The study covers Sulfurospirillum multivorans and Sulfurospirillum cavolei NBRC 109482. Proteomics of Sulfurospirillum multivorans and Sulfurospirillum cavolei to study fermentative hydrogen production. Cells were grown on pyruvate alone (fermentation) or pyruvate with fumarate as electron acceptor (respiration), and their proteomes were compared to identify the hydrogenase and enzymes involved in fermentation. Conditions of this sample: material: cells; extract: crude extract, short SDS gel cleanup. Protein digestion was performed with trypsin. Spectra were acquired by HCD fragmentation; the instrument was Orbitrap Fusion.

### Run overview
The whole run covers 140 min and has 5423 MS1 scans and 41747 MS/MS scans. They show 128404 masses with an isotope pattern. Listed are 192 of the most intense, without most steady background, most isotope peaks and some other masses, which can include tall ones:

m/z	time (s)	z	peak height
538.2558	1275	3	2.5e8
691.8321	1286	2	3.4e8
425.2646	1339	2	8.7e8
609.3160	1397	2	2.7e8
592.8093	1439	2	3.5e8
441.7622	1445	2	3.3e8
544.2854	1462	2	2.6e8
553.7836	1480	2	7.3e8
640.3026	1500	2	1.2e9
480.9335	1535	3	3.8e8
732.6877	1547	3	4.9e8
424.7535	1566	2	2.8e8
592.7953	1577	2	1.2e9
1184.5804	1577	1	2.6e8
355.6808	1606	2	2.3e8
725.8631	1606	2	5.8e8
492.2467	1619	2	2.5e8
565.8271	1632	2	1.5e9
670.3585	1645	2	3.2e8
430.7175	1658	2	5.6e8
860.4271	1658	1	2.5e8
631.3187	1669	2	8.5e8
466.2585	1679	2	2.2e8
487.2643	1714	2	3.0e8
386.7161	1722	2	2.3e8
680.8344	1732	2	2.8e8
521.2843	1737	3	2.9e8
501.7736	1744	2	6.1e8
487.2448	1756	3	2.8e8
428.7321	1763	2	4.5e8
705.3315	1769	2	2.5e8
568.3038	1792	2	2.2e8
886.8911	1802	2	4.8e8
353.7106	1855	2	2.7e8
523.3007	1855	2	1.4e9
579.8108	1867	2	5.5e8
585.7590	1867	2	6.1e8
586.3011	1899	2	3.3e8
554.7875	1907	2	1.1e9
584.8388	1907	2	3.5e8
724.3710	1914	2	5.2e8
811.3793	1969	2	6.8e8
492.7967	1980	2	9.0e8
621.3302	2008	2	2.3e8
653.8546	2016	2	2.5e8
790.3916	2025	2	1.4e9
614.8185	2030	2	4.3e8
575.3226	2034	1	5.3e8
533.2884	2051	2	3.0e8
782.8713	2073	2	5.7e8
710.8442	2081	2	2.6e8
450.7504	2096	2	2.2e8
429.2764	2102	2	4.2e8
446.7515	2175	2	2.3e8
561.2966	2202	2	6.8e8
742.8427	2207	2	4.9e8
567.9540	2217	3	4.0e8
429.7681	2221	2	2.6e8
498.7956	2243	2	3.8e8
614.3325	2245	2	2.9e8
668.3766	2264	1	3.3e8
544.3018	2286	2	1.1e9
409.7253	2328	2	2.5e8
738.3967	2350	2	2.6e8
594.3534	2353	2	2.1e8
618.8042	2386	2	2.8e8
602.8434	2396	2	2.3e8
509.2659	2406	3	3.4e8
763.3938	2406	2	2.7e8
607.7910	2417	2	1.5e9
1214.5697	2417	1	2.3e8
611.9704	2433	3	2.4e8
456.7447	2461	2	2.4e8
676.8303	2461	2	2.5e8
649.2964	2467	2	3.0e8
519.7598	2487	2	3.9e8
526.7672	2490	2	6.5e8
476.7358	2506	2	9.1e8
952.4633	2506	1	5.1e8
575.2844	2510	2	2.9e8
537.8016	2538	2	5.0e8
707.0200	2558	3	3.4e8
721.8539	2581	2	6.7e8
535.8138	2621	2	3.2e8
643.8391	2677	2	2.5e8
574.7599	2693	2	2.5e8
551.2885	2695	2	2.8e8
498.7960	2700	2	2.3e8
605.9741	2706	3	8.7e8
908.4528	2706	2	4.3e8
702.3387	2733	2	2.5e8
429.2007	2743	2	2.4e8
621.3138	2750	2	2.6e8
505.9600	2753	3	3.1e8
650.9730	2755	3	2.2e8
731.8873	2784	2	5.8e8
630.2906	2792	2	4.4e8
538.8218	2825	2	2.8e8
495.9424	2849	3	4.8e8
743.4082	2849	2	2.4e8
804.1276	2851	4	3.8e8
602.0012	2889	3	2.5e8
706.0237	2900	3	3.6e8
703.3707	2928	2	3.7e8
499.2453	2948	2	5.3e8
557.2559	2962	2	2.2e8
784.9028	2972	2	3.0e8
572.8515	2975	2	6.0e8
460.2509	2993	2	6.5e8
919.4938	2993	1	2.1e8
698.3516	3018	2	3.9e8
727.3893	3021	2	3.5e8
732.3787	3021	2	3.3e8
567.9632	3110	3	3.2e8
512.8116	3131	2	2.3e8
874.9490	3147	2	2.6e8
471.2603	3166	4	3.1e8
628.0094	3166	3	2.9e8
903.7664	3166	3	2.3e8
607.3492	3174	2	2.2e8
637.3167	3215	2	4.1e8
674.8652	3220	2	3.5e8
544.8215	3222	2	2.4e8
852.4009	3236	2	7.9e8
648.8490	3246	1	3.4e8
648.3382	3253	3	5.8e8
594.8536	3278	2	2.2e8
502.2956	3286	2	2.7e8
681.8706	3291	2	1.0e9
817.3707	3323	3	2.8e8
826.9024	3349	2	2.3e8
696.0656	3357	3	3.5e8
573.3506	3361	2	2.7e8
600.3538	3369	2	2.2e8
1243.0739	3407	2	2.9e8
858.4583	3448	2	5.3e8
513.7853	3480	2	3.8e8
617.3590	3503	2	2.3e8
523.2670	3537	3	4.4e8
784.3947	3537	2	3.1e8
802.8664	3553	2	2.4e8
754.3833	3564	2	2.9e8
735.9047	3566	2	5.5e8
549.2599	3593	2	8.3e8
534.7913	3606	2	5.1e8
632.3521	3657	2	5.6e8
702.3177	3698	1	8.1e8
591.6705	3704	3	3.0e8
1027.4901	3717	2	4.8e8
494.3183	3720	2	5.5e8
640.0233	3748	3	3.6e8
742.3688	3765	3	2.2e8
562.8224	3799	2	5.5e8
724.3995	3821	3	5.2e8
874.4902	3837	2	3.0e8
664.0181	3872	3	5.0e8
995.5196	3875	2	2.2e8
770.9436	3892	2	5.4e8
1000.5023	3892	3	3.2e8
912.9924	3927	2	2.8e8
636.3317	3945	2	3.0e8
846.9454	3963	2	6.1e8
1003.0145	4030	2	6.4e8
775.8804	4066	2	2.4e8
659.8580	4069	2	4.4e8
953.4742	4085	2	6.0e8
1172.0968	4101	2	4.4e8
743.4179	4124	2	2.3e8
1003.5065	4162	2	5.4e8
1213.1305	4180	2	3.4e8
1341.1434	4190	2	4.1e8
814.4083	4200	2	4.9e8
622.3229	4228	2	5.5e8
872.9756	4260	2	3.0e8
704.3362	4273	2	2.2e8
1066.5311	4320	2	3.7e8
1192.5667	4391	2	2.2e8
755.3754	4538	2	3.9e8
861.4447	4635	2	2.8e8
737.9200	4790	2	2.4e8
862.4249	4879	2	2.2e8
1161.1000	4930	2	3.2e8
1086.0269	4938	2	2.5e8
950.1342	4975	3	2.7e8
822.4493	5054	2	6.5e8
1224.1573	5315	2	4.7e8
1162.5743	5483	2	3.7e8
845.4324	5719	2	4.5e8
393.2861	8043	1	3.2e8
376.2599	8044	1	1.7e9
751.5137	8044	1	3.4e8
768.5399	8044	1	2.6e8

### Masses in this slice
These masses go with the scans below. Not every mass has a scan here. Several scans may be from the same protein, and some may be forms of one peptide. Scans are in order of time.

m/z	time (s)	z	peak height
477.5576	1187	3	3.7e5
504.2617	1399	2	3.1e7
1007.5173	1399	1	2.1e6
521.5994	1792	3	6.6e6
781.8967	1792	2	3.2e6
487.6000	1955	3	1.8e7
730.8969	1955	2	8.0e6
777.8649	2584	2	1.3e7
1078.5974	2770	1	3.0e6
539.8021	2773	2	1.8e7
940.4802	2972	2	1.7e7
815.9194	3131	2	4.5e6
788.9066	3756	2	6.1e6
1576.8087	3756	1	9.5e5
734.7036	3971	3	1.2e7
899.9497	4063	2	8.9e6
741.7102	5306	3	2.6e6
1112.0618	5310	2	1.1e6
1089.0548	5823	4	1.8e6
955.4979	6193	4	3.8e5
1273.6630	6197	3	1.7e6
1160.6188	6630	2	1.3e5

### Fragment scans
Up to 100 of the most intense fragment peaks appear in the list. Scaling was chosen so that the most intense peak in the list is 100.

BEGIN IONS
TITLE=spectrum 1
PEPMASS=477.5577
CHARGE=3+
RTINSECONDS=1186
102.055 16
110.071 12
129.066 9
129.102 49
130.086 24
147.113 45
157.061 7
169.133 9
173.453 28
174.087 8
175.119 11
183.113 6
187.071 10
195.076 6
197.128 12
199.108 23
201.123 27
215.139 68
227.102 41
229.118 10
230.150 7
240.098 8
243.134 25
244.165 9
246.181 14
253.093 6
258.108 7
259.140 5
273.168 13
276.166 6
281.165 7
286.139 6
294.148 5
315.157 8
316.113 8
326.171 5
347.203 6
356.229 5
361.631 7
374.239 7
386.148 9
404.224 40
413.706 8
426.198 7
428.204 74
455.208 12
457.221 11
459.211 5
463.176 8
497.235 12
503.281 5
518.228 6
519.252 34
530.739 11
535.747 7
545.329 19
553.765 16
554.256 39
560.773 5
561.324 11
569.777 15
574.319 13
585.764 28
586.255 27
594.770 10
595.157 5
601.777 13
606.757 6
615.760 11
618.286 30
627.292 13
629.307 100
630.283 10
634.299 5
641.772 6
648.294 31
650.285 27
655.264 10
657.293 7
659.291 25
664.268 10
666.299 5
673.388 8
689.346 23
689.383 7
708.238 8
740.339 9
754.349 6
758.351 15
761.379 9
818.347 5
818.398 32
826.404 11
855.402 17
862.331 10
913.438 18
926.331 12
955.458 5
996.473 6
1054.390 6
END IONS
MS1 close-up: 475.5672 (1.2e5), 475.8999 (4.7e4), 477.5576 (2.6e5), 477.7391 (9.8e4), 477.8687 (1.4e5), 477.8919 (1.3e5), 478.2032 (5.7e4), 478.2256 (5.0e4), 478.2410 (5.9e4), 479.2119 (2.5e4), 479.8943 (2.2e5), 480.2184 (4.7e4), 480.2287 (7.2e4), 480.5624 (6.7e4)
Ions assigned: 147.113 -> y1 +K; 246.181 -> y2 +V; 374.239 -> y3 +Q; 503.281 -> y4 +E; 574.319 -> y5 +A; 689.346 -> y6 +D; 826.404 -> y7 +H; 413.706 -> y7++; 913.438 -> y8 +S; 457.221 -> y8++; 530.739 -> y9++ +M[+15.9949]; 594.770 -> y10++ +Q; 659.291 -> y11++ +E; 243.134 -> b2 +LE; 518.228 -> b4 +QM[+15.9949]; 129.102 -> y1-H2O; 130.086 -> y1-NH3; 356.229 -> y3-H2O; 996.473 -> y9-CH4SO; 585.764 -> y10-H2O++; 586.255 -> y10-NH3++; 627.292 -> y11-CH4SO++; 650.285 -> y11-H2O++; 215.139 -> a2; 316.113 -> int(DAE); 102.055 -> immonium E; 110.071 -> immonium H
Putative peptide: LEQM[+15.9949]SHDAEQVK [99%]

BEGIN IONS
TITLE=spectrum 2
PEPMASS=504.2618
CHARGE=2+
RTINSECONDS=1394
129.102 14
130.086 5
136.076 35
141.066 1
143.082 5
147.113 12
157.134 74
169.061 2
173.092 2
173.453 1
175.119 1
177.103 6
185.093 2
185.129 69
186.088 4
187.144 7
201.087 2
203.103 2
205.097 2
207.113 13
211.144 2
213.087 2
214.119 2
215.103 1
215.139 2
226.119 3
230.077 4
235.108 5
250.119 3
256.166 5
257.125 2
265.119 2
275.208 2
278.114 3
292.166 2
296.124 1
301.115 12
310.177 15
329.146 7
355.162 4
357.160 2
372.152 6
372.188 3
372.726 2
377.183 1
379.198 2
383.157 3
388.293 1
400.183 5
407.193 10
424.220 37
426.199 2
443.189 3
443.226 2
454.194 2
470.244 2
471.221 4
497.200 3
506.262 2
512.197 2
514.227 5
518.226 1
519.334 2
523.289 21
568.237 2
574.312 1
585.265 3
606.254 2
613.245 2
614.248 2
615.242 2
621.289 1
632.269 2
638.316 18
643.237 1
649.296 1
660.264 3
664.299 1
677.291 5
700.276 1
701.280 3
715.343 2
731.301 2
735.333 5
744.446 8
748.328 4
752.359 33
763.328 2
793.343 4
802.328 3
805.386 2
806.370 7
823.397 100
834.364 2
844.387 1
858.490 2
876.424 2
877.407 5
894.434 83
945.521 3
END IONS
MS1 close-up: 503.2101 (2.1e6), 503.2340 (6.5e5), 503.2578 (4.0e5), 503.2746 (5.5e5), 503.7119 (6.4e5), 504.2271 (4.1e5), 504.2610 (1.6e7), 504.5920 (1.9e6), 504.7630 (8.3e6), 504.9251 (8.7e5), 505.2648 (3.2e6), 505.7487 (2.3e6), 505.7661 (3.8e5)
Ions assigned: 147.113 -> y1 +K; 310.177 -> y2 +Y; 424.220 -> y3 +N; 523.289 -> y4 +V; 638.316 -> y5 +D; 752.359 -> y6 +N; 823.397 -> y7 +A; 894.434 -> y8 +A; 185.129 -> b2 +IA; 256.166 -> b3 +A; 129.102 -> y1-H2O; 130.086 -> y1-NH3; 292.166 -> y2-H2O; 407.193 -> y3-NH3; 506.262 -> y4-NH3; 621.289 -> y5-NH3; 735.333 -> y6-NH3; 805.386 -> y7-H2O; 806.370 -> y7-NH3; 876.424 -> y8-H2O; 877.407 -> y8-NH3; 844.387 -> b8-NH3; 157.134 -> a2; 143.082 -> int(AA); 186.088 -> int(AN); 214.119 -> int(VN); 215.103 -> int(DV); 230.077 -> int(ND); 250.119 -> int(NY-CO); 257.125 -> int(AAN); 278.114 -> int(NY); 301.115 -> int(AND); 329.146 -> int(NDV); 372.152 -> int(AAND); 377.183 -> int(VNY); 400.183 -> int(ANDV); 443.189 -> int(NDVN); 136.076 -> immonium Y
Putative peptide: IAANDVNYK [99%]

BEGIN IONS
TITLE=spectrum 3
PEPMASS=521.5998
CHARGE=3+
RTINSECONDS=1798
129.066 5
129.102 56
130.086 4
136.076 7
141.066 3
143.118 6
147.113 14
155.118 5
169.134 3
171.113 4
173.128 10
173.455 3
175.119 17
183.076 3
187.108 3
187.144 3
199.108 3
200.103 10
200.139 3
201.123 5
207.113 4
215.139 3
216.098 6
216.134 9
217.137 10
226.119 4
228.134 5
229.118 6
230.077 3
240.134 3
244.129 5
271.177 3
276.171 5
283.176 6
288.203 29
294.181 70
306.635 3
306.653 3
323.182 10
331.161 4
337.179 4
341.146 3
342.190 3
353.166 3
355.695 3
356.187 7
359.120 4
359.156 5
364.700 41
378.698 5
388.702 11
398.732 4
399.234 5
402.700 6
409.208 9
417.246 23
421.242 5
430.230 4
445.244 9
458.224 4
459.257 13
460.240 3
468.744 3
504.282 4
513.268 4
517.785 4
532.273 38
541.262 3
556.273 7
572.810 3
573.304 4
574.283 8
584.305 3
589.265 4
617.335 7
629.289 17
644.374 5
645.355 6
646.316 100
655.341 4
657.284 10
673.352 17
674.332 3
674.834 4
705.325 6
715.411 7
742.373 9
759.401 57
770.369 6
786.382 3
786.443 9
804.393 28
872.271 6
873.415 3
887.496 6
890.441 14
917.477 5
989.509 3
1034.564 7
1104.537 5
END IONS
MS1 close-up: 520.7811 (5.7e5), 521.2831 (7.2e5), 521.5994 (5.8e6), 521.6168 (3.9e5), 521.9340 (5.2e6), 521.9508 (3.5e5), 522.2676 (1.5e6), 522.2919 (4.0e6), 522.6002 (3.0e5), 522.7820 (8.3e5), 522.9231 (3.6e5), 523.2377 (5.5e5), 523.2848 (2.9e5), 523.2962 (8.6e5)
Ions assigned: 175.119 -> y1 +R; 288.203 -> y2 +I; 417.246 -> y3 +E; 532.273 -> y4 +D; 646.316 -> y5 +N; 759.401 -> y6 +L; 890.441 -> y7 +M; 989.509 -> y8 +V; 1104.537 -> y9 +D; 674.332 -> y11++ +DK; 216.134 -> b2 +SK; 331.161 -> b3 +D; 459.257 -> b4 +K; 574.283 -> b5 +D; 673.352 -> b6 +V; 337.179 -> b6++; 804.393 -> b7 +M; 402.700 -> b7++; 917.477 -> b8 +L; 271.177 -> y2-NH3; 399.234 -> y3-H2O; 629.289 -> y5-NH3; 742.373 -> y6-NH3; 873.415 -> y7-NH3; 199.108 -> b2-NH3; 556.273 -> b5-H2O; 655.341 -> b6-H2O; 786.382 -> b7-H2O; 645.355 -> a6; 200.139 -> int(LN-CO); 228.134 -> int(LN); 230.077 -> int(ND); 244.129 -> int(KD); 359.120 -> int(NDE); 359.156 -> int(DKD); 458.224 -> int(DKDV); 674.834 -> y11++ M+1
Putative peptide: SKDKDVMLNDEIR [99%]
Likely also present: AGSIAQFTAAGKPSQK (3+, m/z 521.28): 129.066 -> b2; 147.113 -> y1; 216.098 -> b3; 644.374 -> y6; 715.411 -> y7; 786.443 -> y8; 887.496 -> y9; 1034.564 -> y10

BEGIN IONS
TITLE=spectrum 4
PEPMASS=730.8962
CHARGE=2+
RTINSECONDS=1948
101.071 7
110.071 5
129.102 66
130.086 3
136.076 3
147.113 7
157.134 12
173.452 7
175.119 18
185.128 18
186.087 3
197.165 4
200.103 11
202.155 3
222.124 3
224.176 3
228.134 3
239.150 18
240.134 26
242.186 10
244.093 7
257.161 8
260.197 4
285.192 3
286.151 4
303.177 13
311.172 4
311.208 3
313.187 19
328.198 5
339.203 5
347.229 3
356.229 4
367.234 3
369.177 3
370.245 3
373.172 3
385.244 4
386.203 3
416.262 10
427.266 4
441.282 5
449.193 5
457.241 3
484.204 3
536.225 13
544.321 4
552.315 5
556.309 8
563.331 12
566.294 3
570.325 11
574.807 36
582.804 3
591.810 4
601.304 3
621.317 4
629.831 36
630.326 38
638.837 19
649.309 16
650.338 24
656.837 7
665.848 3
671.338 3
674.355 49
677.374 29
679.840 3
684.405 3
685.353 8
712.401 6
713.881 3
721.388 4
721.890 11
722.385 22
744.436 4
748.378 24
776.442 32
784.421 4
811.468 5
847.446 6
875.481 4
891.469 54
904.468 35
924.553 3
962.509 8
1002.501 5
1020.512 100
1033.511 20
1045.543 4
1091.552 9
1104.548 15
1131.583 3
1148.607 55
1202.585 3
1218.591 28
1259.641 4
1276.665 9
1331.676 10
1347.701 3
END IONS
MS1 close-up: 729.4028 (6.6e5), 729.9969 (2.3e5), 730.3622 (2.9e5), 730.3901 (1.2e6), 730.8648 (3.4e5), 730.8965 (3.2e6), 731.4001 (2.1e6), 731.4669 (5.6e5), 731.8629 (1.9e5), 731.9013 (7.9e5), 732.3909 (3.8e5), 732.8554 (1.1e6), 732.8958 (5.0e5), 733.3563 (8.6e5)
Ions assigned: 175.119 -> y1 +R; 303.177 -> y2 +Q; 416.262 -> y3 +I; 563.331 -> y4 +F; 677.374 -> y5 +N; 776.442 -> y6 +V; 891.469 -> y7 +D; 1020.512 -> y8 +E; 1148.607 -> y9 +K; 574.807 -> y9++; 1276.665 -> y10 +Q; 638.837 -> y10++; 1347.701 -> y11 +A; 674.355 -> y11++; 185.128 -> b2 +IA; 313.187 -> b3 +Q; 441.282 -> b4 +K; 570.325 -> b5 +E; 685.353 -> b6 +D; 784.421 -> b7 +V; 286.151 -> y2-NH3; 1002.501 -> y8-H2O; 1131.583 -> y9-NH3; 566.294 -> y9-NH3++; 1259.641 -> y10-NH3; 629.831 -> y10-H2O++; 630.326 -> y10-NH3++; 665.848 -> y11-NH3++; 552.315 -> b5-H2O; 157.134 -> a2; 285.192 -> a3; 721.890 -> p-H2O++; 722.385 -> p-NH3++; 200.103 -> int(AQ); 257.161 -> int(QK); 328.198 -> int(AQK); 373.172 -> int(KED); 386.203 -> int(QKE); 457.241 -> int(AQKE); 101.071 -> immonium Q
Putative peptide: IAQKEDVNFIQR [99%]

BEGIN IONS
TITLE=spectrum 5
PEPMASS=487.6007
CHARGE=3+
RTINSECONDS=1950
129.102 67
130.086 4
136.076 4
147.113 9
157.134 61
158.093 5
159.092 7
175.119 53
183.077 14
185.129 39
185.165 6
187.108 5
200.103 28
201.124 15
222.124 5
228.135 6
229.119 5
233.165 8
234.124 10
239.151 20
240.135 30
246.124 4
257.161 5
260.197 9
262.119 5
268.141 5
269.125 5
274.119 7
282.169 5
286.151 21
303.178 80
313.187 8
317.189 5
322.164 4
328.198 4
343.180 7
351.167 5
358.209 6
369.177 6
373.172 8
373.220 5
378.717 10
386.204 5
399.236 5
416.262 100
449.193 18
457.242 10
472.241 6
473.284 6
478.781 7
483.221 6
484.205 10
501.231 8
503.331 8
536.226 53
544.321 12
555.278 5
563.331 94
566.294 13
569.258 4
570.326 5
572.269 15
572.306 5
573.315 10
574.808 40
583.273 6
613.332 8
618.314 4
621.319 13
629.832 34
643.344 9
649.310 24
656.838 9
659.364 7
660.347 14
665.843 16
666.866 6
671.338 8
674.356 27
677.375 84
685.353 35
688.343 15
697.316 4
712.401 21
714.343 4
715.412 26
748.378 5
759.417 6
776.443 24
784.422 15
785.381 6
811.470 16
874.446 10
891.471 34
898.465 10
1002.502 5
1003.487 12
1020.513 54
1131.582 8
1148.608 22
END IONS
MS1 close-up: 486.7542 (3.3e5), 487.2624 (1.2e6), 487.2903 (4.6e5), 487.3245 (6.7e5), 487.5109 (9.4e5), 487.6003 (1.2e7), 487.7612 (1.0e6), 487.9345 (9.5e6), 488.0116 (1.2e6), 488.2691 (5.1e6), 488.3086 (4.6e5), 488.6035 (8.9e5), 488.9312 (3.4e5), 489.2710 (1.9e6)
Same neutral mass as scan 4, in a different charge state and at about the same time. Shared peaks include that scan's y4, y5, y6, y7, y8, y9, y9++ and y11++.
Ions assigned: 175.119 -> y1 +R; 303.178 -> y2 +Q; 416.262 -> y3 +I; 563.331 -> y4 +F; 282.169 -> y4++; 677.375 -> y5 +N; 776.443 -> y6 +V; 891.471 -> y7 +D; 1020.513 -> y8 +E; 1148.608 -> y9 +K; 574.808 -> y9++; 674.356 -> y11++ +AQ; 185.129 -> b2 +IA; 313.187 -> b3 +Q; 570.326 -> b5 +KE; 685.353 -> b6 +D; 343.180 -> b6++; 784.422 -> b7 +V; 898.465 -> b8 +N; 158.093 -> y1-NH3; 286.151 -> y2-NH3; 399.236 -> y3-NH3; 660.347 -> y5-NH3; 759.417 -> y6-NH3; 874.446 -> y7-NH3; 1002.502 -> y8-H2O; 1003.487 -> y8-NH3; 1131.582 -> y9-NH3; 566.294 -> y9-NH3++; 629.832 -> y10-H2O++; 665.843 -> y11-NH3++; 157.134 -> a2; 200.103 -> int(AQ); 234.124 -> int(NF-CO); 257.161 -> int(QK); 262.119 -> int(NF); 328.198 -> int(AQK); 373.172 -> int(KED); 386.204 -> int(QKE); 457.242 -> int(AQKE); 472.241 -> int(KEDV); 501.231 -> int(QKED)
Putative peptide: IAQKEDVNFIQR [99%]

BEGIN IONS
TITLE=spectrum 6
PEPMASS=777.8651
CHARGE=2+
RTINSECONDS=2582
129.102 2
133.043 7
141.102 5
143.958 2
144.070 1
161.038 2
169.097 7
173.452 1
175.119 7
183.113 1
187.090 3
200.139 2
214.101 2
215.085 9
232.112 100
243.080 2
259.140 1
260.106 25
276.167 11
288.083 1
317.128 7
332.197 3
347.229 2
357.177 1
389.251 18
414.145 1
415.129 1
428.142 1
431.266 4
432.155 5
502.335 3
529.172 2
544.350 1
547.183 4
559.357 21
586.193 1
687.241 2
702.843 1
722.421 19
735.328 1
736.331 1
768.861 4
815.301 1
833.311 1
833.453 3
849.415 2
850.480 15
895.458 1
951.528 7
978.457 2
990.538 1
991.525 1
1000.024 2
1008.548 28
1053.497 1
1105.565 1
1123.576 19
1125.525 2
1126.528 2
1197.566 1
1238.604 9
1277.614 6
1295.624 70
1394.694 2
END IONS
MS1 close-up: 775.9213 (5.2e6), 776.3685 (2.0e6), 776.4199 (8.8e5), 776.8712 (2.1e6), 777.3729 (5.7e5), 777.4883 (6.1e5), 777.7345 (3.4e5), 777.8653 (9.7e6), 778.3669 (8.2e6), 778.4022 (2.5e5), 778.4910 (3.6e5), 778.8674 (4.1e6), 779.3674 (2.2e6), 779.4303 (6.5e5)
Ions assigned: 175.119 -> y1 +R; 276.167 -> y2 +T; 389.251 -> y3 +I; 502.335 -> y4 +I; 559.357 -> y5 +G; 722.421 -> y6 +Y; 850.480 -> y7 +Q; 951.528 -> y8 +T; 1008.548 -> y9 +G; 1123.576 -> y10 +D; 1238.604 -> y11 +D; 1295.624 -> y12 +G; 1394.694 -> y13 +V; 260.106 -> b2 +C[+57.0215]V; 317.128 -> b3 +G; 432.155 -> b4 +D; 547.183 -> b5 +D; 833.311 -> b8 +GTQ; 259.140 -> y2-NH3; 833.453 -> y7-NH3; 990.538 -> y9-H2O; 991.525 -> y9-NH3; 1105.565 -> y10-H2O; 1277.614 -> y12-H2O; 414.145 -> b4-H2O; 529.172 -> b5-H2O; 586.193 -> b6-H2O; 687.241 -> b7-H2O; 815.301 -> b8-H2O; 133.043 -> a1; 232.112 -> a2; 768.861 -> p-H2O++; 288.083 -> int(GDD)
Putative peptide: C[+57.0215]VGDDGTQYGIITR [99%]

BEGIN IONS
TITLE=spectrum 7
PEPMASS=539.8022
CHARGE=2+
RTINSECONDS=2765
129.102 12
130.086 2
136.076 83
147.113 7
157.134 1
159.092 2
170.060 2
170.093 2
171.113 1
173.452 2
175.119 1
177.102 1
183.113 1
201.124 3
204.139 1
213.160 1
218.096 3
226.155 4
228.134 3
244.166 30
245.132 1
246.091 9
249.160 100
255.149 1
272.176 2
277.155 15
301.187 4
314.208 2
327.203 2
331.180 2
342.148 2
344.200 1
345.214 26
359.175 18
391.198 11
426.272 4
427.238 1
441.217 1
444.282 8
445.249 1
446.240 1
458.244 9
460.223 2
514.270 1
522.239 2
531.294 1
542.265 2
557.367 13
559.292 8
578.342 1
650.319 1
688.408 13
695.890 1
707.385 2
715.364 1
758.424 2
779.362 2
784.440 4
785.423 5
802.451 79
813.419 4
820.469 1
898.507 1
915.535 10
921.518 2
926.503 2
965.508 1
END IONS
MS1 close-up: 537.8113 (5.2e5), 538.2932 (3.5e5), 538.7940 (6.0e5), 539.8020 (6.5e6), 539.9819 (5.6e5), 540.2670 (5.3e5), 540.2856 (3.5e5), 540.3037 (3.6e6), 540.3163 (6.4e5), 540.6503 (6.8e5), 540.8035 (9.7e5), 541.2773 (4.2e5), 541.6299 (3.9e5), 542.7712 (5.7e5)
Ions assigned: 147.113 -> y1 +K; 244.166 -> y2 +P; 345.214 -> y3 +T; 444.282 -> y4 +V; 557.367 -> y5 +L; 688.408 -> y6 +M; 802.451 -> y7 +N; 915.535 -> y8 +I; 277.155 -> b2 +YI; 391.198 -> b3 +N; 522.239 -> b4 +M; 129.102 -> y1-H2O; 130.086 -> y1-NH3; 226.155 -> y2-H2O; 327.203 -> y3-H2O; 426.272 -> y4-H2O; 784.440 -> y7-H2O; 785.423 -> y7-NH3; 898.507 -> y8-NH3; 249.160 -> a2; 531.294 -> p-NH3++; 183.113 -> int(VT-H2O); 201.124 -> int(VT); 213.160 -> int(LV); 218.096 -> int(NM-CO); 228.134 -> int(IN); 245.132 -> int(ML); 246.091 -> int(NM); 314.208 -> int(LVT); 344.200 -> int(MLV); 359.175 -> int(INM); 445.249 -> int(MLVT); 458.244 -> int(NMLV); 136.076 -> immonium Y
Putative peptide: YINMLVTPK [99%]

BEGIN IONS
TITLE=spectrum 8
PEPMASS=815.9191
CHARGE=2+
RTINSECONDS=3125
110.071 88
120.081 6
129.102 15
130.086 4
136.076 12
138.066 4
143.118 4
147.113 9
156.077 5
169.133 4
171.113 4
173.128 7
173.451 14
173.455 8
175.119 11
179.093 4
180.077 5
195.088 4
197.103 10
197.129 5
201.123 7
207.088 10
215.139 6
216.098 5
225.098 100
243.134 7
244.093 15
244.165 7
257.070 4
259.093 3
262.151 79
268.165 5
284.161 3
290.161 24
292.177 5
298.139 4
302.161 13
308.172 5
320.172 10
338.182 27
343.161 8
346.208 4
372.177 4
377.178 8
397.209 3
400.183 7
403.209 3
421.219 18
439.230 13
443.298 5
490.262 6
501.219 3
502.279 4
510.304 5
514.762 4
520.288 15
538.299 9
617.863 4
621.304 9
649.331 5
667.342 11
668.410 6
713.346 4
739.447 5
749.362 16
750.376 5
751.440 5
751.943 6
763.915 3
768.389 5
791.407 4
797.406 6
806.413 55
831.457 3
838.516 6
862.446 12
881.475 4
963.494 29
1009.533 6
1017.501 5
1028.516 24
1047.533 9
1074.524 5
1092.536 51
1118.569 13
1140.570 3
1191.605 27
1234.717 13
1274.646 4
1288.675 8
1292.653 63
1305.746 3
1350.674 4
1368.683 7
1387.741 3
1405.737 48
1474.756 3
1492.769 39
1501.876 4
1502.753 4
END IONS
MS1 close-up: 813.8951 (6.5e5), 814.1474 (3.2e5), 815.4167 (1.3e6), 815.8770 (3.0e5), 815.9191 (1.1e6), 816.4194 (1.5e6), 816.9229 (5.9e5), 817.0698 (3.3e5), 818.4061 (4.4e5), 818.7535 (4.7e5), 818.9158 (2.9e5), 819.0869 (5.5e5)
Ions assigned: 175.119 -> y1 +R; 262.151 -> y2 +S; 377.178 -> y3 +D; 490.262 -> y4 +I; 621.304 -> y5 +M; 749.362 -> y6 +Q; 862.446 -> y7 +L; 963.494 -> y8 +T; 1092.536 -> y9 +E; 1191.605 -> y10 +V; 1292.653 -> y11 +T; 1405.737 -> y12 +I; 1492.769 -> y13 +S; 225.098 -> b2 +HS; 338.182 -> b3 +I; 439.230 -> b4 +T; 538.299 -> b5 +V; 667.342 -> b6 +E; 768.389 -> b7 +T; 881.475 -> b8 +L; 1009.533 -> b9 +Q; 1140.570 -> b10 +M; 1368.683 -> b12 +ID; 1074.524 -> y9-H2O; 1274.646 -> y11-H2O; 1474.756 -> y13-H2O; 207.088 -> b2-H2O; 320.172 -> b3-H2O; 421.219 -> b4-H2O; 520.288 -> b5-H2O; 649.331 -> b6-H2O; 750.376 -> b7-H2O; 1350.674 -> b12-H2O; 197.103 -> a2; 510.304 -> a5; 806.413 -> p-H2O++; 173.128 -> int(SI-CO); 197.129 -> int(IT-H2O); 201.123 -> int(SI); 215.139 -> int(IT); 110.071 -> immonium H
Putative peptide: HSITVETLQMIDSR as its M+1 isotope [90%]
Likely also present: IEEELMAQPVAPEAVVAPQPAKK (3+, m/z 815.77): 147.113 -> y1; 243.134 -> b2; 372.177 -> b3; 443.298 -> y4; 501.219 -> b4; 668.410 -> y6; 739.447 -> y7; 838.516 -> y8; 1234.717 -> y12; 1305.746 -> y13; 1501.876 -> y15

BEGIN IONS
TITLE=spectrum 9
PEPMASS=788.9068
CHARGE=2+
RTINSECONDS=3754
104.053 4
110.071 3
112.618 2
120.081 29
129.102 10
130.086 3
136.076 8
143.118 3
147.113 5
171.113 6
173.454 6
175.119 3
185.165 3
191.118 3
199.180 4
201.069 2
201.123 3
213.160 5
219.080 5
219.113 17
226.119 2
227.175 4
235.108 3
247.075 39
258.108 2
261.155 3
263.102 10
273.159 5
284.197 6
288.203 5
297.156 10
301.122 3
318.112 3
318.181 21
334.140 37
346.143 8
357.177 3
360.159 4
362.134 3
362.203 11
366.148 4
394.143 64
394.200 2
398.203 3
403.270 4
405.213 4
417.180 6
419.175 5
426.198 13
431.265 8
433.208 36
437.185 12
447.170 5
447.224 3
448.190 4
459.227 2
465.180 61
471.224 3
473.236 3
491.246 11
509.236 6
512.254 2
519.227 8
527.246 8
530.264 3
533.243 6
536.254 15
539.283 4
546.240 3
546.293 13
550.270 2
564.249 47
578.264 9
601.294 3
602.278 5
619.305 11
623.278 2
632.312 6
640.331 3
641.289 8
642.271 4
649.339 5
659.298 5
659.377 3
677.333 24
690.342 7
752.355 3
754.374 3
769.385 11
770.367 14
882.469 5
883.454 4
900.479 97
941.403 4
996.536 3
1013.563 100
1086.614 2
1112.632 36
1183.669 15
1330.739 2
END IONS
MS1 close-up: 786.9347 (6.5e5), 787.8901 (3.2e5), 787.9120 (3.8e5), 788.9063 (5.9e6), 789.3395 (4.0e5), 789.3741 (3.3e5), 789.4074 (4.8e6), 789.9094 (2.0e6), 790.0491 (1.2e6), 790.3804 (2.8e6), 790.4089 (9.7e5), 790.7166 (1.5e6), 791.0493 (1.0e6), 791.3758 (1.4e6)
Ions assigned: 147.113 -> y1 +K; 261.155 -> y2 +N; 362.203 -> y3 +T; 491.246 -> y4 +E; 619.305 -> y5 +Q; 690.342 -> y6 +A; 394.200 -> y7++ +P; 900.479 -> y8 +I; 1013.563 -> y9 +I; 1112.632 -> y10 +V; 1183.669 -> y11 +A; 1330.739 -> y12 +F; 247.075 -> b2 +MD; 394.143 -> b3 +F; 465.180 -> b4 +A; 564.249 -> b5 +V; 677.333 -> b6 +I; 129.102 -> y1-H2O; 130.086 -> y1-NH3; 473.236 -> y4-H2O; 601.294 -> y5-H2O; 602.278 -> y5-NH3; 769.385 -> y7-H2O; 770.367 -> y7-NH3; 882.469 -> y8-H2O; 883.454 -> y8-NH3; 996.536 -> y9-NH3; 447.170 -> b4-H2O; 546.240 -> b5-H2O; 219.080 -> a2; 366.148 -> a3; 437.185 -> a4; 536.254 -> a5; 649.339 -> a6; 143.118 -> int(AV-CO); 171.113 -> int(AV); 185.165 -> int(VI-CO); 191.118 -> int(FA-CO); 199.180 -> int(II-CO); 213.160 -> int(VI); 219.113 -> int(FA); 227.175 -> int(II); 235.108 -> int(DF-CO); 258.108 -> int(QE); 263.102 -> int(DF); 284.197 -> int(AVI); 297.156 -> int(PAQ); 318.181 -> int(FAV); 334.140 -> int(DFA); 426.198 -> int(PAQE); 431.265 -> int(FAVI); 433.208 -> int(DFAV); 527.246 -> int(PAQET); 641.289 -> int(PAQETN); 104.053 -> immonium M; 120.081 -> immonium F
Putative peptide: MDFAVIIPAQETNK [99%]

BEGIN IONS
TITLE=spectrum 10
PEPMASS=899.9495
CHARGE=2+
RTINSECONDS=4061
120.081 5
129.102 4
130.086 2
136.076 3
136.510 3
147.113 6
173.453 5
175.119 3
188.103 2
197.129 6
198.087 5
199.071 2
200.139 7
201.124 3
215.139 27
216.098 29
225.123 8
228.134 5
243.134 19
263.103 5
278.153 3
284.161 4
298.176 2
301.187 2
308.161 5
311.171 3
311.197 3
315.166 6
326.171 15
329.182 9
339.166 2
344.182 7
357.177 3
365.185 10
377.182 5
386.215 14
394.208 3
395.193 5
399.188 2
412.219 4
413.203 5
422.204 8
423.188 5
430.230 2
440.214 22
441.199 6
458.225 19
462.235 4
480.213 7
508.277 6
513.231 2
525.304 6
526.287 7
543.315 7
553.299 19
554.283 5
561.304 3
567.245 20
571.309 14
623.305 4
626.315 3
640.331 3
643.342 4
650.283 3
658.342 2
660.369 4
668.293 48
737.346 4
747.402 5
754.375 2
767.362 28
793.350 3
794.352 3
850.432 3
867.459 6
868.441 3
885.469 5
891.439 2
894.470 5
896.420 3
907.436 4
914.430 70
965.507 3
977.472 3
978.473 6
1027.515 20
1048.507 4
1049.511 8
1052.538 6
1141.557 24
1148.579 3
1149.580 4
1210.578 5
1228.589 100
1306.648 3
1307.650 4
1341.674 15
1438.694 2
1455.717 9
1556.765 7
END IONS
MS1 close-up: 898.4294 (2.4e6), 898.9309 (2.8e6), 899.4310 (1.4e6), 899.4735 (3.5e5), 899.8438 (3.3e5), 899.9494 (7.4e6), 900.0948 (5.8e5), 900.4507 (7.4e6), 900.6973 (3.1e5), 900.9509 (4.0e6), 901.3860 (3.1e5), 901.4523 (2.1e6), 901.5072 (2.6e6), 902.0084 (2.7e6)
Ions assigned: 147.113 -> y1 +K; 278.153 -> y2 +M; 365.185 -> y3 +S; 480.213 -> y4 +D; 567.245 -> y5 +S; 668.293 -> y6 +T; 767.362 -> y7 +V; 914.430 -> y8 +F; 1027.515 -> y9 +I; 1141.557 -> y10 +N; 1228.589 -> y11 +S; 1341.674 -> y12 +I; 1455.717 -> y13 +N; 1556.765 -> y14 +T; 243.134 -> b2 +EL; 344.182 -> b3 +T; 458.225 -> b4 +N; 571.309 -> b5 +I; 658.342 -> b6 +S; 885.469 -> b8 +NI; 129.102 -> y1-H2O; 130.086 -> y1-NH3; 650.283 -> y6-H2O; 896.420 -> y8-H2O; 1210.578 -> y11-H2O; 1438.694 -> y13-NH3; 225.123 -> b2-H2O; 326.171 -> b3-H2O; 440.214 -> b4-H2O; 441.199 -> b4-NH3; 553.299 -> b5-H2O; 554.283 -> b5-NH3; 640.331 -> b6-H2O; 754.375 -> b7-H2O; 867.459 -> b8-H2O; 868.441 -> b8-NH3; 215.139 -> a2; 430.230 -> a4; 543.315 -> a5; 891.439 -> p-NH3++; 188.103 -> int(TN-CO); 198.087 -> int(TN-H2O); 200.139 -> int(NI-CO); 201.124 -> int(IS); 216.098 -> int(TN); 228.134 -> int(NI); 311.171 -> int(LTN-H2O); 315.166 -> int(NIS); 329.182 -> int(LTN); 462.235 -> int(SNIF); 120.081 -> immonium F
Putative peptide: ELTNISNIFVTSDSMK [99%]
Likely also present: FDVEGTVAAIEYDPNR (2+, m/z 898.43): 175.119 -> y1; 263.103 -> b2; 386.215 -> y3; 793.350 -> y6; 977.472 -> y8; 1048.507 -> y9

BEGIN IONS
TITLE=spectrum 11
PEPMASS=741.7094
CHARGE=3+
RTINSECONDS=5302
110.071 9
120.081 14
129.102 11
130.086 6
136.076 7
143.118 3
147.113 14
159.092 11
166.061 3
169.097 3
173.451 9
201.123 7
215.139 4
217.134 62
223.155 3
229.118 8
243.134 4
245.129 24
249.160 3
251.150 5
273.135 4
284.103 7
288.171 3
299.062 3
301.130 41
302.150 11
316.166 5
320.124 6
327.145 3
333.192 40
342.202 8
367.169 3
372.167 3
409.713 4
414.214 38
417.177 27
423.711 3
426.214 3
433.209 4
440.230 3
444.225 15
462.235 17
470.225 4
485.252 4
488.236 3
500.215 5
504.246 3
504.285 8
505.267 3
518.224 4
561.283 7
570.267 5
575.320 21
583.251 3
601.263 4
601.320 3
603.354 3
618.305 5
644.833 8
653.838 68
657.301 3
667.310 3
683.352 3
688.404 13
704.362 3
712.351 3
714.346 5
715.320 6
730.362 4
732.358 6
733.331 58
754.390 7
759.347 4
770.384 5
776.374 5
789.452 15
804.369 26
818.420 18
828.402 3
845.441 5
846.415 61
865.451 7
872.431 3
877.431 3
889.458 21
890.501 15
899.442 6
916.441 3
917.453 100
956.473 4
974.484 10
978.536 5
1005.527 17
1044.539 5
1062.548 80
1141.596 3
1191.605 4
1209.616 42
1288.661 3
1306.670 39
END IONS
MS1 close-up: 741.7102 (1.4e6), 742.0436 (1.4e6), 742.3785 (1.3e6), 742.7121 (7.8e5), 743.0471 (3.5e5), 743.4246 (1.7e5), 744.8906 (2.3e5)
Ions assigned: 147.113 -> y1 +K; 333.192 -> y2 +W; 462.235 -> y3 +E; 575.320 -> y4 +L; 688.404 -> y5 +L; 789.452 -> y6 +T; 890.501 -> y7 +T; 1005.527 -> y8 +D; 1062.548 -> y9 +G; 1209.616 -> y10 +F; 1306.670 -> y11 +P; 653.838 -> y11++; 301.130 -> b2 +YH; 414.214 -> b3 +I; 561.283 -> b4 +F; 618.305 -> b5 +G; 733.331 -> b6 +D; 367.169 -> b6++; 846.415 -> b7 +L; 423.711 -> b7++; 917.453 -> b8 +A; 667.310 -> b12++; 129.102 -> y1-H2O; 130.086 -> y1-NH3; 316.166 -> y2-NH3; 444.225 -> y3-H2O; 1044.539 -> y9-H2O; 1191.605 -> y10-H2O; 1288.661 -> y11-H2O; 644.833 -> y11-H2O++; 715.320 -> b6-H2O; 828.402 -> b7-H2O; 899.442 -> b8-H2O; 273.135 -> a2; 818.420 -> a7; 889.458 -> a8; 169.097 -> int(AP); 201.123 -> int(DL-CO); 215.139 -> int(TL); 217.134 -> int(PF-CO); 223.155 -> int(HI-CO); 229.118 -> int(DL); 243.134 -> int(LE); 245.129 -> int(PF); 251.150 -> int(HI); 302.150 -> int(PFG); 320.124 -> int(FGD); 417.177 -> int(PFGD); 433.209 -> int(IFGD); 518.224 -> int(PFGDT); 110.071 -> immonium H; 120.081 -> immonium F; 136.076 -> immonium Y; 159.092 -> immonium W
Putative peptide: YHIFGDLAPFGDTTLLEWK [99%]

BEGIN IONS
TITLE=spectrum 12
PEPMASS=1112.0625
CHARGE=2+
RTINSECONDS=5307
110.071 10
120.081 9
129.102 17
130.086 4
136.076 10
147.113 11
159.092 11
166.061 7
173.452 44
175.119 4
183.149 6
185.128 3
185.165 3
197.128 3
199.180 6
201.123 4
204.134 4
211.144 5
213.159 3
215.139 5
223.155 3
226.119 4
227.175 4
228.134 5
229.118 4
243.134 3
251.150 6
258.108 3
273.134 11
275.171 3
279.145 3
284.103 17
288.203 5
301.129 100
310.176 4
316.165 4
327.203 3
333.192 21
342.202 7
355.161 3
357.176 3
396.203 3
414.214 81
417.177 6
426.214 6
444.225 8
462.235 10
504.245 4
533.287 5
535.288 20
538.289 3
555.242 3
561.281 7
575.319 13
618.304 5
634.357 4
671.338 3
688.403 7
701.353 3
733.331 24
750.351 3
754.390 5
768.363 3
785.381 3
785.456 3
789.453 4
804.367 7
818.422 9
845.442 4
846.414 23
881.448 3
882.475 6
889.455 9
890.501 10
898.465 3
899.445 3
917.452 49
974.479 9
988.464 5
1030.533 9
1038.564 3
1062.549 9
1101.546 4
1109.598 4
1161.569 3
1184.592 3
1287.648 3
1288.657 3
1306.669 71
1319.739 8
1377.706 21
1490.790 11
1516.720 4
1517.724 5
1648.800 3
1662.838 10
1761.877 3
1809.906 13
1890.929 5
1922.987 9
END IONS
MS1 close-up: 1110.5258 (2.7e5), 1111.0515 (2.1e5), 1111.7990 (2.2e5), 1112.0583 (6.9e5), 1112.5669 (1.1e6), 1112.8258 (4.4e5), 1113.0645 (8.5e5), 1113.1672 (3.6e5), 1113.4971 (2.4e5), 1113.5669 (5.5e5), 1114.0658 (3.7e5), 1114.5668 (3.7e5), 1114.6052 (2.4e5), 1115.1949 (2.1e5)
Same neutral mass as scan 11, in a different charge state and at about the same time. The peaks in common include scan 11's y2, y3, y4, y5, y6, y7, y9 and y11.
Ions assigned: 147.113 -> y1 +K; 333.192 -> y2 +W; 462.235 -> y3 +E; 575.319 -> y4 +L; 688.403 -> y5 +L; 789.453 -> y6 +T; 890.501 -> y7 +T; 1062.549 -> y9 +GD; 1306.669 -> y11 +PF; 1377.706 -> y12 +A; 1490.790 -> y13 +L; 1662.838 -> y15 +GD; 1809.906 -> y16 +F; 1922.987 -> y17 +I; 1030.533 -> y18++ +H; 301.129 -> b2 +YH; 414.214 -> b3 +I; 561.281 -> b4 +F; 618.304 -> b5 +G; 733.331 -> b6 +D; 846.414 -> b7 +L; 917.452 -> b8 +A; 1161.569 -> b10 +PF; 768.363 -> b14++; 1648.800 -> b15 +L; 1761.877 -> b16 +L; 881.448 -> b16++; 1890.929 -> b17 +E; 129.102 -> y1-H2O; 130.086 -> y1-NH3; 316.165 -> y2-NH3; 444.225 -> y3-H2O; 1288.657 -> y11-H2O; 396.203 -> b3-H2O; 899.445 -> b8-H2O; 273.134 -> a2; 533.287 -> a4; 818.422 -> a7; 889.455 -> a8; 185.128 -> int(LA); 197.128 -> int(TL-H2O); 199.180 -> int(LL-CO); 201.123 -> int(DL-CO); 215.139 -> int(TL); 223.155 -> int(HI-CO); 227.175 -> int(LL); 229.118 -> int(DL); 243.134 -> int(LE); 251.150 -> int(HI); 357.176 -> int(GDLA); 417.177 -> int(PFGD); 110.071 -> immonium H; 120.081 -> immonium F; 136.076 -> immonium Y; 159.092 -> immonium W
Putative peptide: YHIFGDLAPFGDTTLLEWK [99%]

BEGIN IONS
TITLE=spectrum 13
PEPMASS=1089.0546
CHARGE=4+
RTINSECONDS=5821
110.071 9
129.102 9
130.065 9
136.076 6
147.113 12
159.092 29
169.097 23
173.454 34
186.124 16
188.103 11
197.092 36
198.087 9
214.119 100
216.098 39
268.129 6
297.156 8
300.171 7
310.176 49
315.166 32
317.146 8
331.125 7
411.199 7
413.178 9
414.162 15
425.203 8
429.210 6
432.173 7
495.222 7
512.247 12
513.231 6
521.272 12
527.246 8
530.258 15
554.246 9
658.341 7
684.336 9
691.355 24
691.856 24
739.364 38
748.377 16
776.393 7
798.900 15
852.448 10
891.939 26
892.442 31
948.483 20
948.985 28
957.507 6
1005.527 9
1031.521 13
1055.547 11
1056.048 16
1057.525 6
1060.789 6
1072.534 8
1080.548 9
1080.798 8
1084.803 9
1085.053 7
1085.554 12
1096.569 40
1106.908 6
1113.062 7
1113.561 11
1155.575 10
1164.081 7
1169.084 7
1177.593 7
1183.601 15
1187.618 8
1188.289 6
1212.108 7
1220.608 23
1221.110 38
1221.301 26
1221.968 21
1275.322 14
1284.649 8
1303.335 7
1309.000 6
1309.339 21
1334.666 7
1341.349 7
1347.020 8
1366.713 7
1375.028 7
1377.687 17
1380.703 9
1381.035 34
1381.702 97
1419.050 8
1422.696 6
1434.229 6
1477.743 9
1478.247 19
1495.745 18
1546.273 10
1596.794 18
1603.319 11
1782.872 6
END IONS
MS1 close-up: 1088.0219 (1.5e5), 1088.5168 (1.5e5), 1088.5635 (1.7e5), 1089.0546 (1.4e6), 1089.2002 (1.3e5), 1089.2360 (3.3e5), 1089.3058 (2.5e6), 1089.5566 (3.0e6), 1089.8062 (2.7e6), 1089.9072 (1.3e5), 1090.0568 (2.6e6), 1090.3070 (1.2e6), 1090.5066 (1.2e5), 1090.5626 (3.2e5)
Ions assigned: 147.113 -> y1 +K; 310.176 -> y2 +Y; 425.203 -> y3 +D; 554.246 -> y4 +E; 739.364 -> y6 +GK; 852.448 -> y7 +I; 1096.569 -> y9 +PF; 1183.601 -> y10 +S; 1284.649 -> y11 +T; 1381.702 -> y12 +P; 691.355 -> y12++; 1495.745 -> y13 +N; 748.377 -> y13++; 1596.794 -> y14 +T; 798.900 -> y14++; 1782.872 -> y15 +W; 891.939 -> y15++; 948.483 -> y16++ +L; 1055.547 -> y18++ +TI; 1113.062 -> y19++ +D; 1220.608 -> y21++ +SQ; 1377.687 -> y24++ +SNI; 1434.229 -> y25++ +I; 1477.743 -> y26++ +S; 1546.273 -> y27++ +H; 1275.322 -> y33+++; 1309.000 -> y34+++ +T; 1347.020 -> y35+++ +N; 1380.703 -> y36+++ +T; 214.119 -> b2 +VN; 315.166 -> b3 +T; 429.210 -> b4 +N; 530.258 -> b5 +T; 957.507 -> b17++; 129.102 -> y1-H2O; 197.092 -> b2-NH3; 297.156 -> b3-H2O; 411.199 -> b4-H2O; 512.247 -> b5-H2O; 513.231 -> b5-NH3; 691.856 -> b12-NH3++; 892.442 -> b16-NH3++; 948.985 -> b17-NH3++; 1056.048 -> b19-H2O++; 1113.561 -> b20-H2O++; 1164.081 -> b21-H2O++; 1221.110 -> b22-NH3++; 1478.247 -> b26-NH3++; 186.124 -> a2; 1084.803 -> p-NH3++++; 188.103 -> int(NT-CO); 198.087 -> int(NT-H2O); 216.098 -> int(NT); 300.171 -> int(LW); 317.146 -> int(TNT); 331.125 -> int(SQD); 432.173 -> int(SQDT); 110.071 -> immonium H; 136.076 -> immonium Y; 159.092 -> immonium W; 1085.053 -> p-NH3++++ M+1; 1309.339 -> y34+++ M+1; 1381.035 -> y36+++ M+1
Putative peptide: VNTNTYTEIILHSISNISQDTILWTNPTSPFIGKEDYK [99%]

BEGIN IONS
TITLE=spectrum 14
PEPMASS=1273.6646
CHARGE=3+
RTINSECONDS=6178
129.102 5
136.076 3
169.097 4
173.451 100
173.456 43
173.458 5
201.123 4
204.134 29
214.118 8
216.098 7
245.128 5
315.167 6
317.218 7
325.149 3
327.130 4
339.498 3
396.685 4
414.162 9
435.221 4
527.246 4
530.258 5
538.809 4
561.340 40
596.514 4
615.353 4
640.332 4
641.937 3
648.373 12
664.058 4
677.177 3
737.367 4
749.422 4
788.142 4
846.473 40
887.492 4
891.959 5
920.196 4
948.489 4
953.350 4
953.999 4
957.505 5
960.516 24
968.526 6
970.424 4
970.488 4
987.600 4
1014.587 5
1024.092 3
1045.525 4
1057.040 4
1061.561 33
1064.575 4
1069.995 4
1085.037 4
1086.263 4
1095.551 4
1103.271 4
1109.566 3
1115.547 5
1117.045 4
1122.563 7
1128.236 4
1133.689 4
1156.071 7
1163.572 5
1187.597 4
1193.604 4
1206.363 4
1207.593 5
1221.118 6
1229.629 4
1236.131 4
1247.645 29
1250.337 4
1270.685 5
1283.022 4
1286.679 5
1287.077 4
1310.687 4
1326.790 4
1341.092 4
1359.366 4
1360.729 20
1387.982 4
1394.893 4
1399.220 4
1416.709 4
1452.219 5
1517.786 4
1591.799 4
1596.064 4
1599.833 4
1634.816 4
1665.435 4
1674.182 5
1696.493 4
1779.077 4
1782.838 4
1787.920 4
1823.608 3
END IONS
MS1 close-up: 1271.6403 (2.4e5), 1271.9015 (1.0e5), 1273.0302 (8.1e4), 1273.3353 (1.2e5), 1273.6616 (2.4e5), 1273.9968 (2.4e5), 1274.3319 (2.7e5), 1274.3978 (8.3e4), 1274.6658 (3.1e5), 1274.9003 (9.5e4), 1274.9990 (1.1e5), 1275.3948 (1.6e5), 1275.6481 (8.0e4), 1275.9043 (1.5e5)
Ions assigned: 204.134 -> y2 +GK; 317.218 -> y3 +I; 561.340 -> y5 +PF; 648.373 -> y6 +S; 749.422 -> y7 +T; 846.473 -> y8 +P; 960.516 -> y9 +N; 1061.561 -> y10 +T; 1247.645 -> y11 +W; 1360.729 -> y12 +L; 214.118 -> b2 +VN; 315.167 -> b3 +T; 530.258 -> b5 +NT; 1599.833 -> b14; 957.505 -> b17++ +SNI; 1122.563 -> b20++ +SQD; 1229.629 -> b22++ +TI; 129.102 -> y1-H2O; 891.959 -> b16-H2O++; 1221.118 -> b22-NH3++; 136.076 -> immonium Y
Putative peptide: VNTNTYTEIILHSISNISQDTILWTNPTSPFIGK as its M+1 isotope [90%]

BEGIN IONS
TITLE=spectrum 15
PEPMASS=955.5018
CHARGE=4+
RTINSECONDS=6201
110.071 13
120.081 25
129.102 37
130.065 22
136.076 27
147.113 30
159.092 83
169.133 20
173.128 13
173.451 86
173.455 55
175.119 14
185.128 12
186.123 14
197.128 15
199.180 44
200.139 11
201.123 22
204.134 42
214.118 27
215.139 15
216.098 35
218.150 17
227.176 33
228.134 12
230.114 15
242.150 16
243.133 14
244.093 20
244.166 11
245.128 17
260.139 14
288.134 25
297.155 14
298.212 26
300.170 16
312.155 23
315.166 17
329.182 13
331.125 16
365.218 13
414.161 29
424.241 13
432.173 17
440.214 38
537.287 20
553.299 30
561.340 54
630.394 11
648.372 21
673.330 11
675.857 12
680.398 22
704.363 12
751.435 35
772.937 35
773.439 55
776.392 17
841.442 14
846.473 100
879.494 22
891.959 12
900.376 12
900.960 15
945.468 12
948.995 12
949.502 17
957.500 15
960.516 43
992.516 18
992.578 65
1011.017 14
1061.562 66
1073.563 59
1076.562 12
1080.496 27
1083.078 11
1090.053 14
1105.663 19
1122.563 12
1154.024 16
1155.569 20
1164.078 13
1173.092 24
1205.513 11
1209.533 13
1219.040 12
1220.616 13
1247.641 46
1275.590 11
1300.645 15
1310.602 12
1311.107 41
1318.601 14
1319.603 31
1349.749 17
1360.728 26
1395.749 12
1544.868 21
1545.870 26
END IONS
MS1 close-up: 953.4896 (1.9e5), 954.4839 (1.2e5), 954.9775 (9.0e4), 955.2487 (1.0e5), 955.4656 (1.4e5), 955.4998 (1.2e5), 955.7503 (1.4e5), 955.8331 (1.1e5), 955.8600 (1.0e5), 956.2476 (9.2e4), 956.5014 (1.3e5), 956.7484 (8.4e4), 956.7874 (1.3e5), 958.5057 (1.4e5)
Ions assigned: 147.113 -> y1 +K; 204.134 -> y2 +G; 561.340 -> y5 +PFI; 648.372 -> y6 +S; 846.473 -> y8 +PT; 960.516 -> y9 +N; 1061.562 -> y10 +T; 1247.641 -> y11 +W; 1360.728 -> y12 +L; 214.118 -> b2 +VN; 315.166 -> b3 +T; 900.960 -> b16++; 957.500 -> b17++ +I; 1122.563 -> b20++ +SQD; 1173.092 -> b21++ +T; 129.102 -> y1-H2O; 297.155 -> b3-H2O; 891.959 -> b16-H2O++; 948.995 -> b17-NH3++; 1164.078 -> b21-H2O++; 1220.616 -> b22-H2O++; 186.123 -> a2; 329.182 -> int(ISQ); 331.125 -> int(SQD); 432.173 -> int(SQDT); 110.071 -> immonium H; 120.081 -> immonium F; 136.076 -> immonium Y; 159.092 -> immonium W; 949.502 -> b17-NH3++ M+1
Putative peptide: VNTNTYTEIILHSISNISQDTILWTNPTSPFIGK as its M+1 isotope [90%]

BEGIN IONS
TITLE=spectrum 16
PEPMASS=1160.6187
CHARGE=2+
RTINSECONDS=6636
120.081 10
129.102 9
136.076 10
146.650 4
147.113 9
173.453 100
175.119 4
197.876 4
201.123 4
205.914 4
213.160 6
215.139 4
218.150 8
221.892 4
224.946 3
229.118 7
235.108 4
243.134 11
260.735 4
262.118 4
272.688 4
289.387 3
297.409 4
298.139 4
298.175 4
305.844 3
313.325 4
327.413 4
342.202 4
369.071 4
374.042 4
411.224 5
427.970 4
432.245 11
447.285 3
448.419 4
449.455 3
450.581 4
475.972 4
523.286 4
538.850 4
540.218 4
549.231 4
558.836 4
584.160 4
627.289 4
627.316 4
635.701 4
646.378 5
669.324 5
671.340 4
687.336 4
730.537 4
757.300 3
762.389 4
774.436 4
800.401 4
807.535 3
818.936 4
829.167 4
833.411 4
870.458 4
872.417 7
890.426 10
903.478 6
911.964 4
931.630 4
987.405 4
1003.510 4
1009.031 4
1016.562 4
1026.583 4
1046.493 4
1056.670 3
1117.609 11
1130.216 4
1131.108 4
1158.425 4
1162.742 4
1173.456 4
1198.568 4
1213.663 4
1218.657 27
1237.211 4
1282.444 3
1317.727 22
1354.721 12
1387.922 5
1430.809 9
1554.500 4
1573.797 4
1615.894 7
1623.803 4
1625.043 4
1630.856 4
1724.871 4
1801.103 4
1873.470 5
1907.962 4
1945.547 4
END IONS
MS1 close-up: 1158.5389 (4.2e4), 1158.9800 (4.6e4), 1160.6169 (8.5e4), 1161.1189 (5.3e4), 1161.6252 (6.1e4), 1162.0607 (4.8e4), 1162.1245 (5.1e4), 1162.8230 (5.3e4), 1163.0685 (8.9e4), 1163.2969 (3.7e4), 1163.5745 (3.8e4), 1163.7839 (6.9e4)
Ions assigned: 147.113 -> y1 +K; 218.150 -> y2 +A; 432.245 -> y4 +VD; 646.378 -> y6 +TI; 774.436 -> y7 +Q; 903.478 -> y8 +E; 1016.562 -> y9 +L; 1117.609 -> y10 +T; 1218.657 -> y11 +T; 1317.727 -> y12 +V; 1430.809 -> y13 +L; 1615.894 -> y15 +NA; 243.134 -> b2 +EI; 342.202 -> b3 +V; 890.426 -> b8; 1003.510 -> b9 +L; 129.102 -> y1-H2O; 201.123 -> y2-NH3; 687.336 -> b6-H2O; 872.417 -> b8-H2O; 215.139 -> a2; 120.081 -> immonium F
Putative peptide: EIVESFNALVTTLEQTIVDAK [98%]

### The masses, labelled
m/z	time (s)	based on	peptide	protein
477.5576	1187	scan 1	LEQM[+15.9949]SHDAEQVK	Methyl-accepting chemotaxis protein (A0AA86DYN2)
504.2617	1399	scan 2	IAANDVNYK	infC
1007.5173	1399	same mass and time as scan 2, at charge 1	IAANDVNYK	infC
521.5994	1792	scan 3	SKDKDVMLNDEIR	infC
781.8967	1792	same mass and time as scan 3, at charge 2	SKDKDVMLNDEIR	infC
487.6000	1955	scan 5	IAQKEDVNFIQR	Glycosyltransferase (A0AA86E3G5)
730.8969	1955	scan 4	IAQKEDVNFIQR	Glycosyltransferase (A0AA86E3G5)
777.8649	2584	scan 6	C[+57.0215]VGDDGTQYGIITR	infC
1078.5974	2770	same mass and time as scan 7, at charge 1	YINMLVTPK	infC
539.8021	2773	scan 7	YINMLVTPK	infC
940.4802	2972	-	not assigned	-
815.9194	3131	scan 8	HSITVETLQMIDSR as its M+1 isotope	Single-stranded DNA-binding protein (A0AA86ALD3)
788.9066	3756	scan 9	MDFAVIIPAQETNK	Glycosyltransferase (A0AA86E3G5)
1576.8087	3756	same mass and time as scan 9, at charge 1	MDFAVIIPAQETNK	Glycosyltransferase (A0AA86E3G5)
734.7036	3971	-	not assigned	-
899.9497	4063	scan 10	ELTNISNIFVTSDSMK	Glycosyltransferase (A0AA86E3G5)
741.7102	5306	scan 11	YHIFGDLAPFGDTTLLEWK	Glycosyltransferase (A0AA86E3G5)
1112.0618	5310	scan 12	YHIFGDLAPFGDTTLLEWK	Glycosyltransferase (A0AA86E3G5)
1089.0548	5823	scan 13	VNTNTYTEIILHSISNISQDTILWTNPTSPFIGKEDYK	Glycosyltransferase (A0AA86E3G5)
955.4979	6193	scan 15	VNTNTYTEIILHSISNISQDTILWTNPTSPFIGK as its M+1 isotope	Glycosyltransferase (A0AA86E3G5)
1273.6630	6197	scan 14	VNTNTYTEIILHSISNISQDTILWTNPTSPFIGK as its M+1 isotope	Glycosyltransferase (A0AA86E3G5)
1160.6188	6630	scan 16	EIVESFNALVTTLEQTIVDAK	Methyl-accepting chemotaxis protein (A0AA86DYN2)

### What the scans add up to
- Scans 1 and 16: 2 peptides of Methyl-accepting chemotaxis protein (SMUL_2175, A0AA86DYN2). These scans cover residues 242-262 and 356-367 of its 536 residues.
- Scans 2, 3, 6 and 7: 4 peptides of Translation initiation factor IF-3 (infC, A0AA86DWZ7). These scans cover residues 2-14, 20-33, 96-104 and 162-170 of its 171 residues.
- Scans 4, 5, 9, 10, 11, 12, 13, 14 and 15: 6 peptides of Glycosyltransferase (SMUL_2555, A0AA86E3G5). These scans cover residues 1-33, 39-54 and 58-107 of its 216 residues.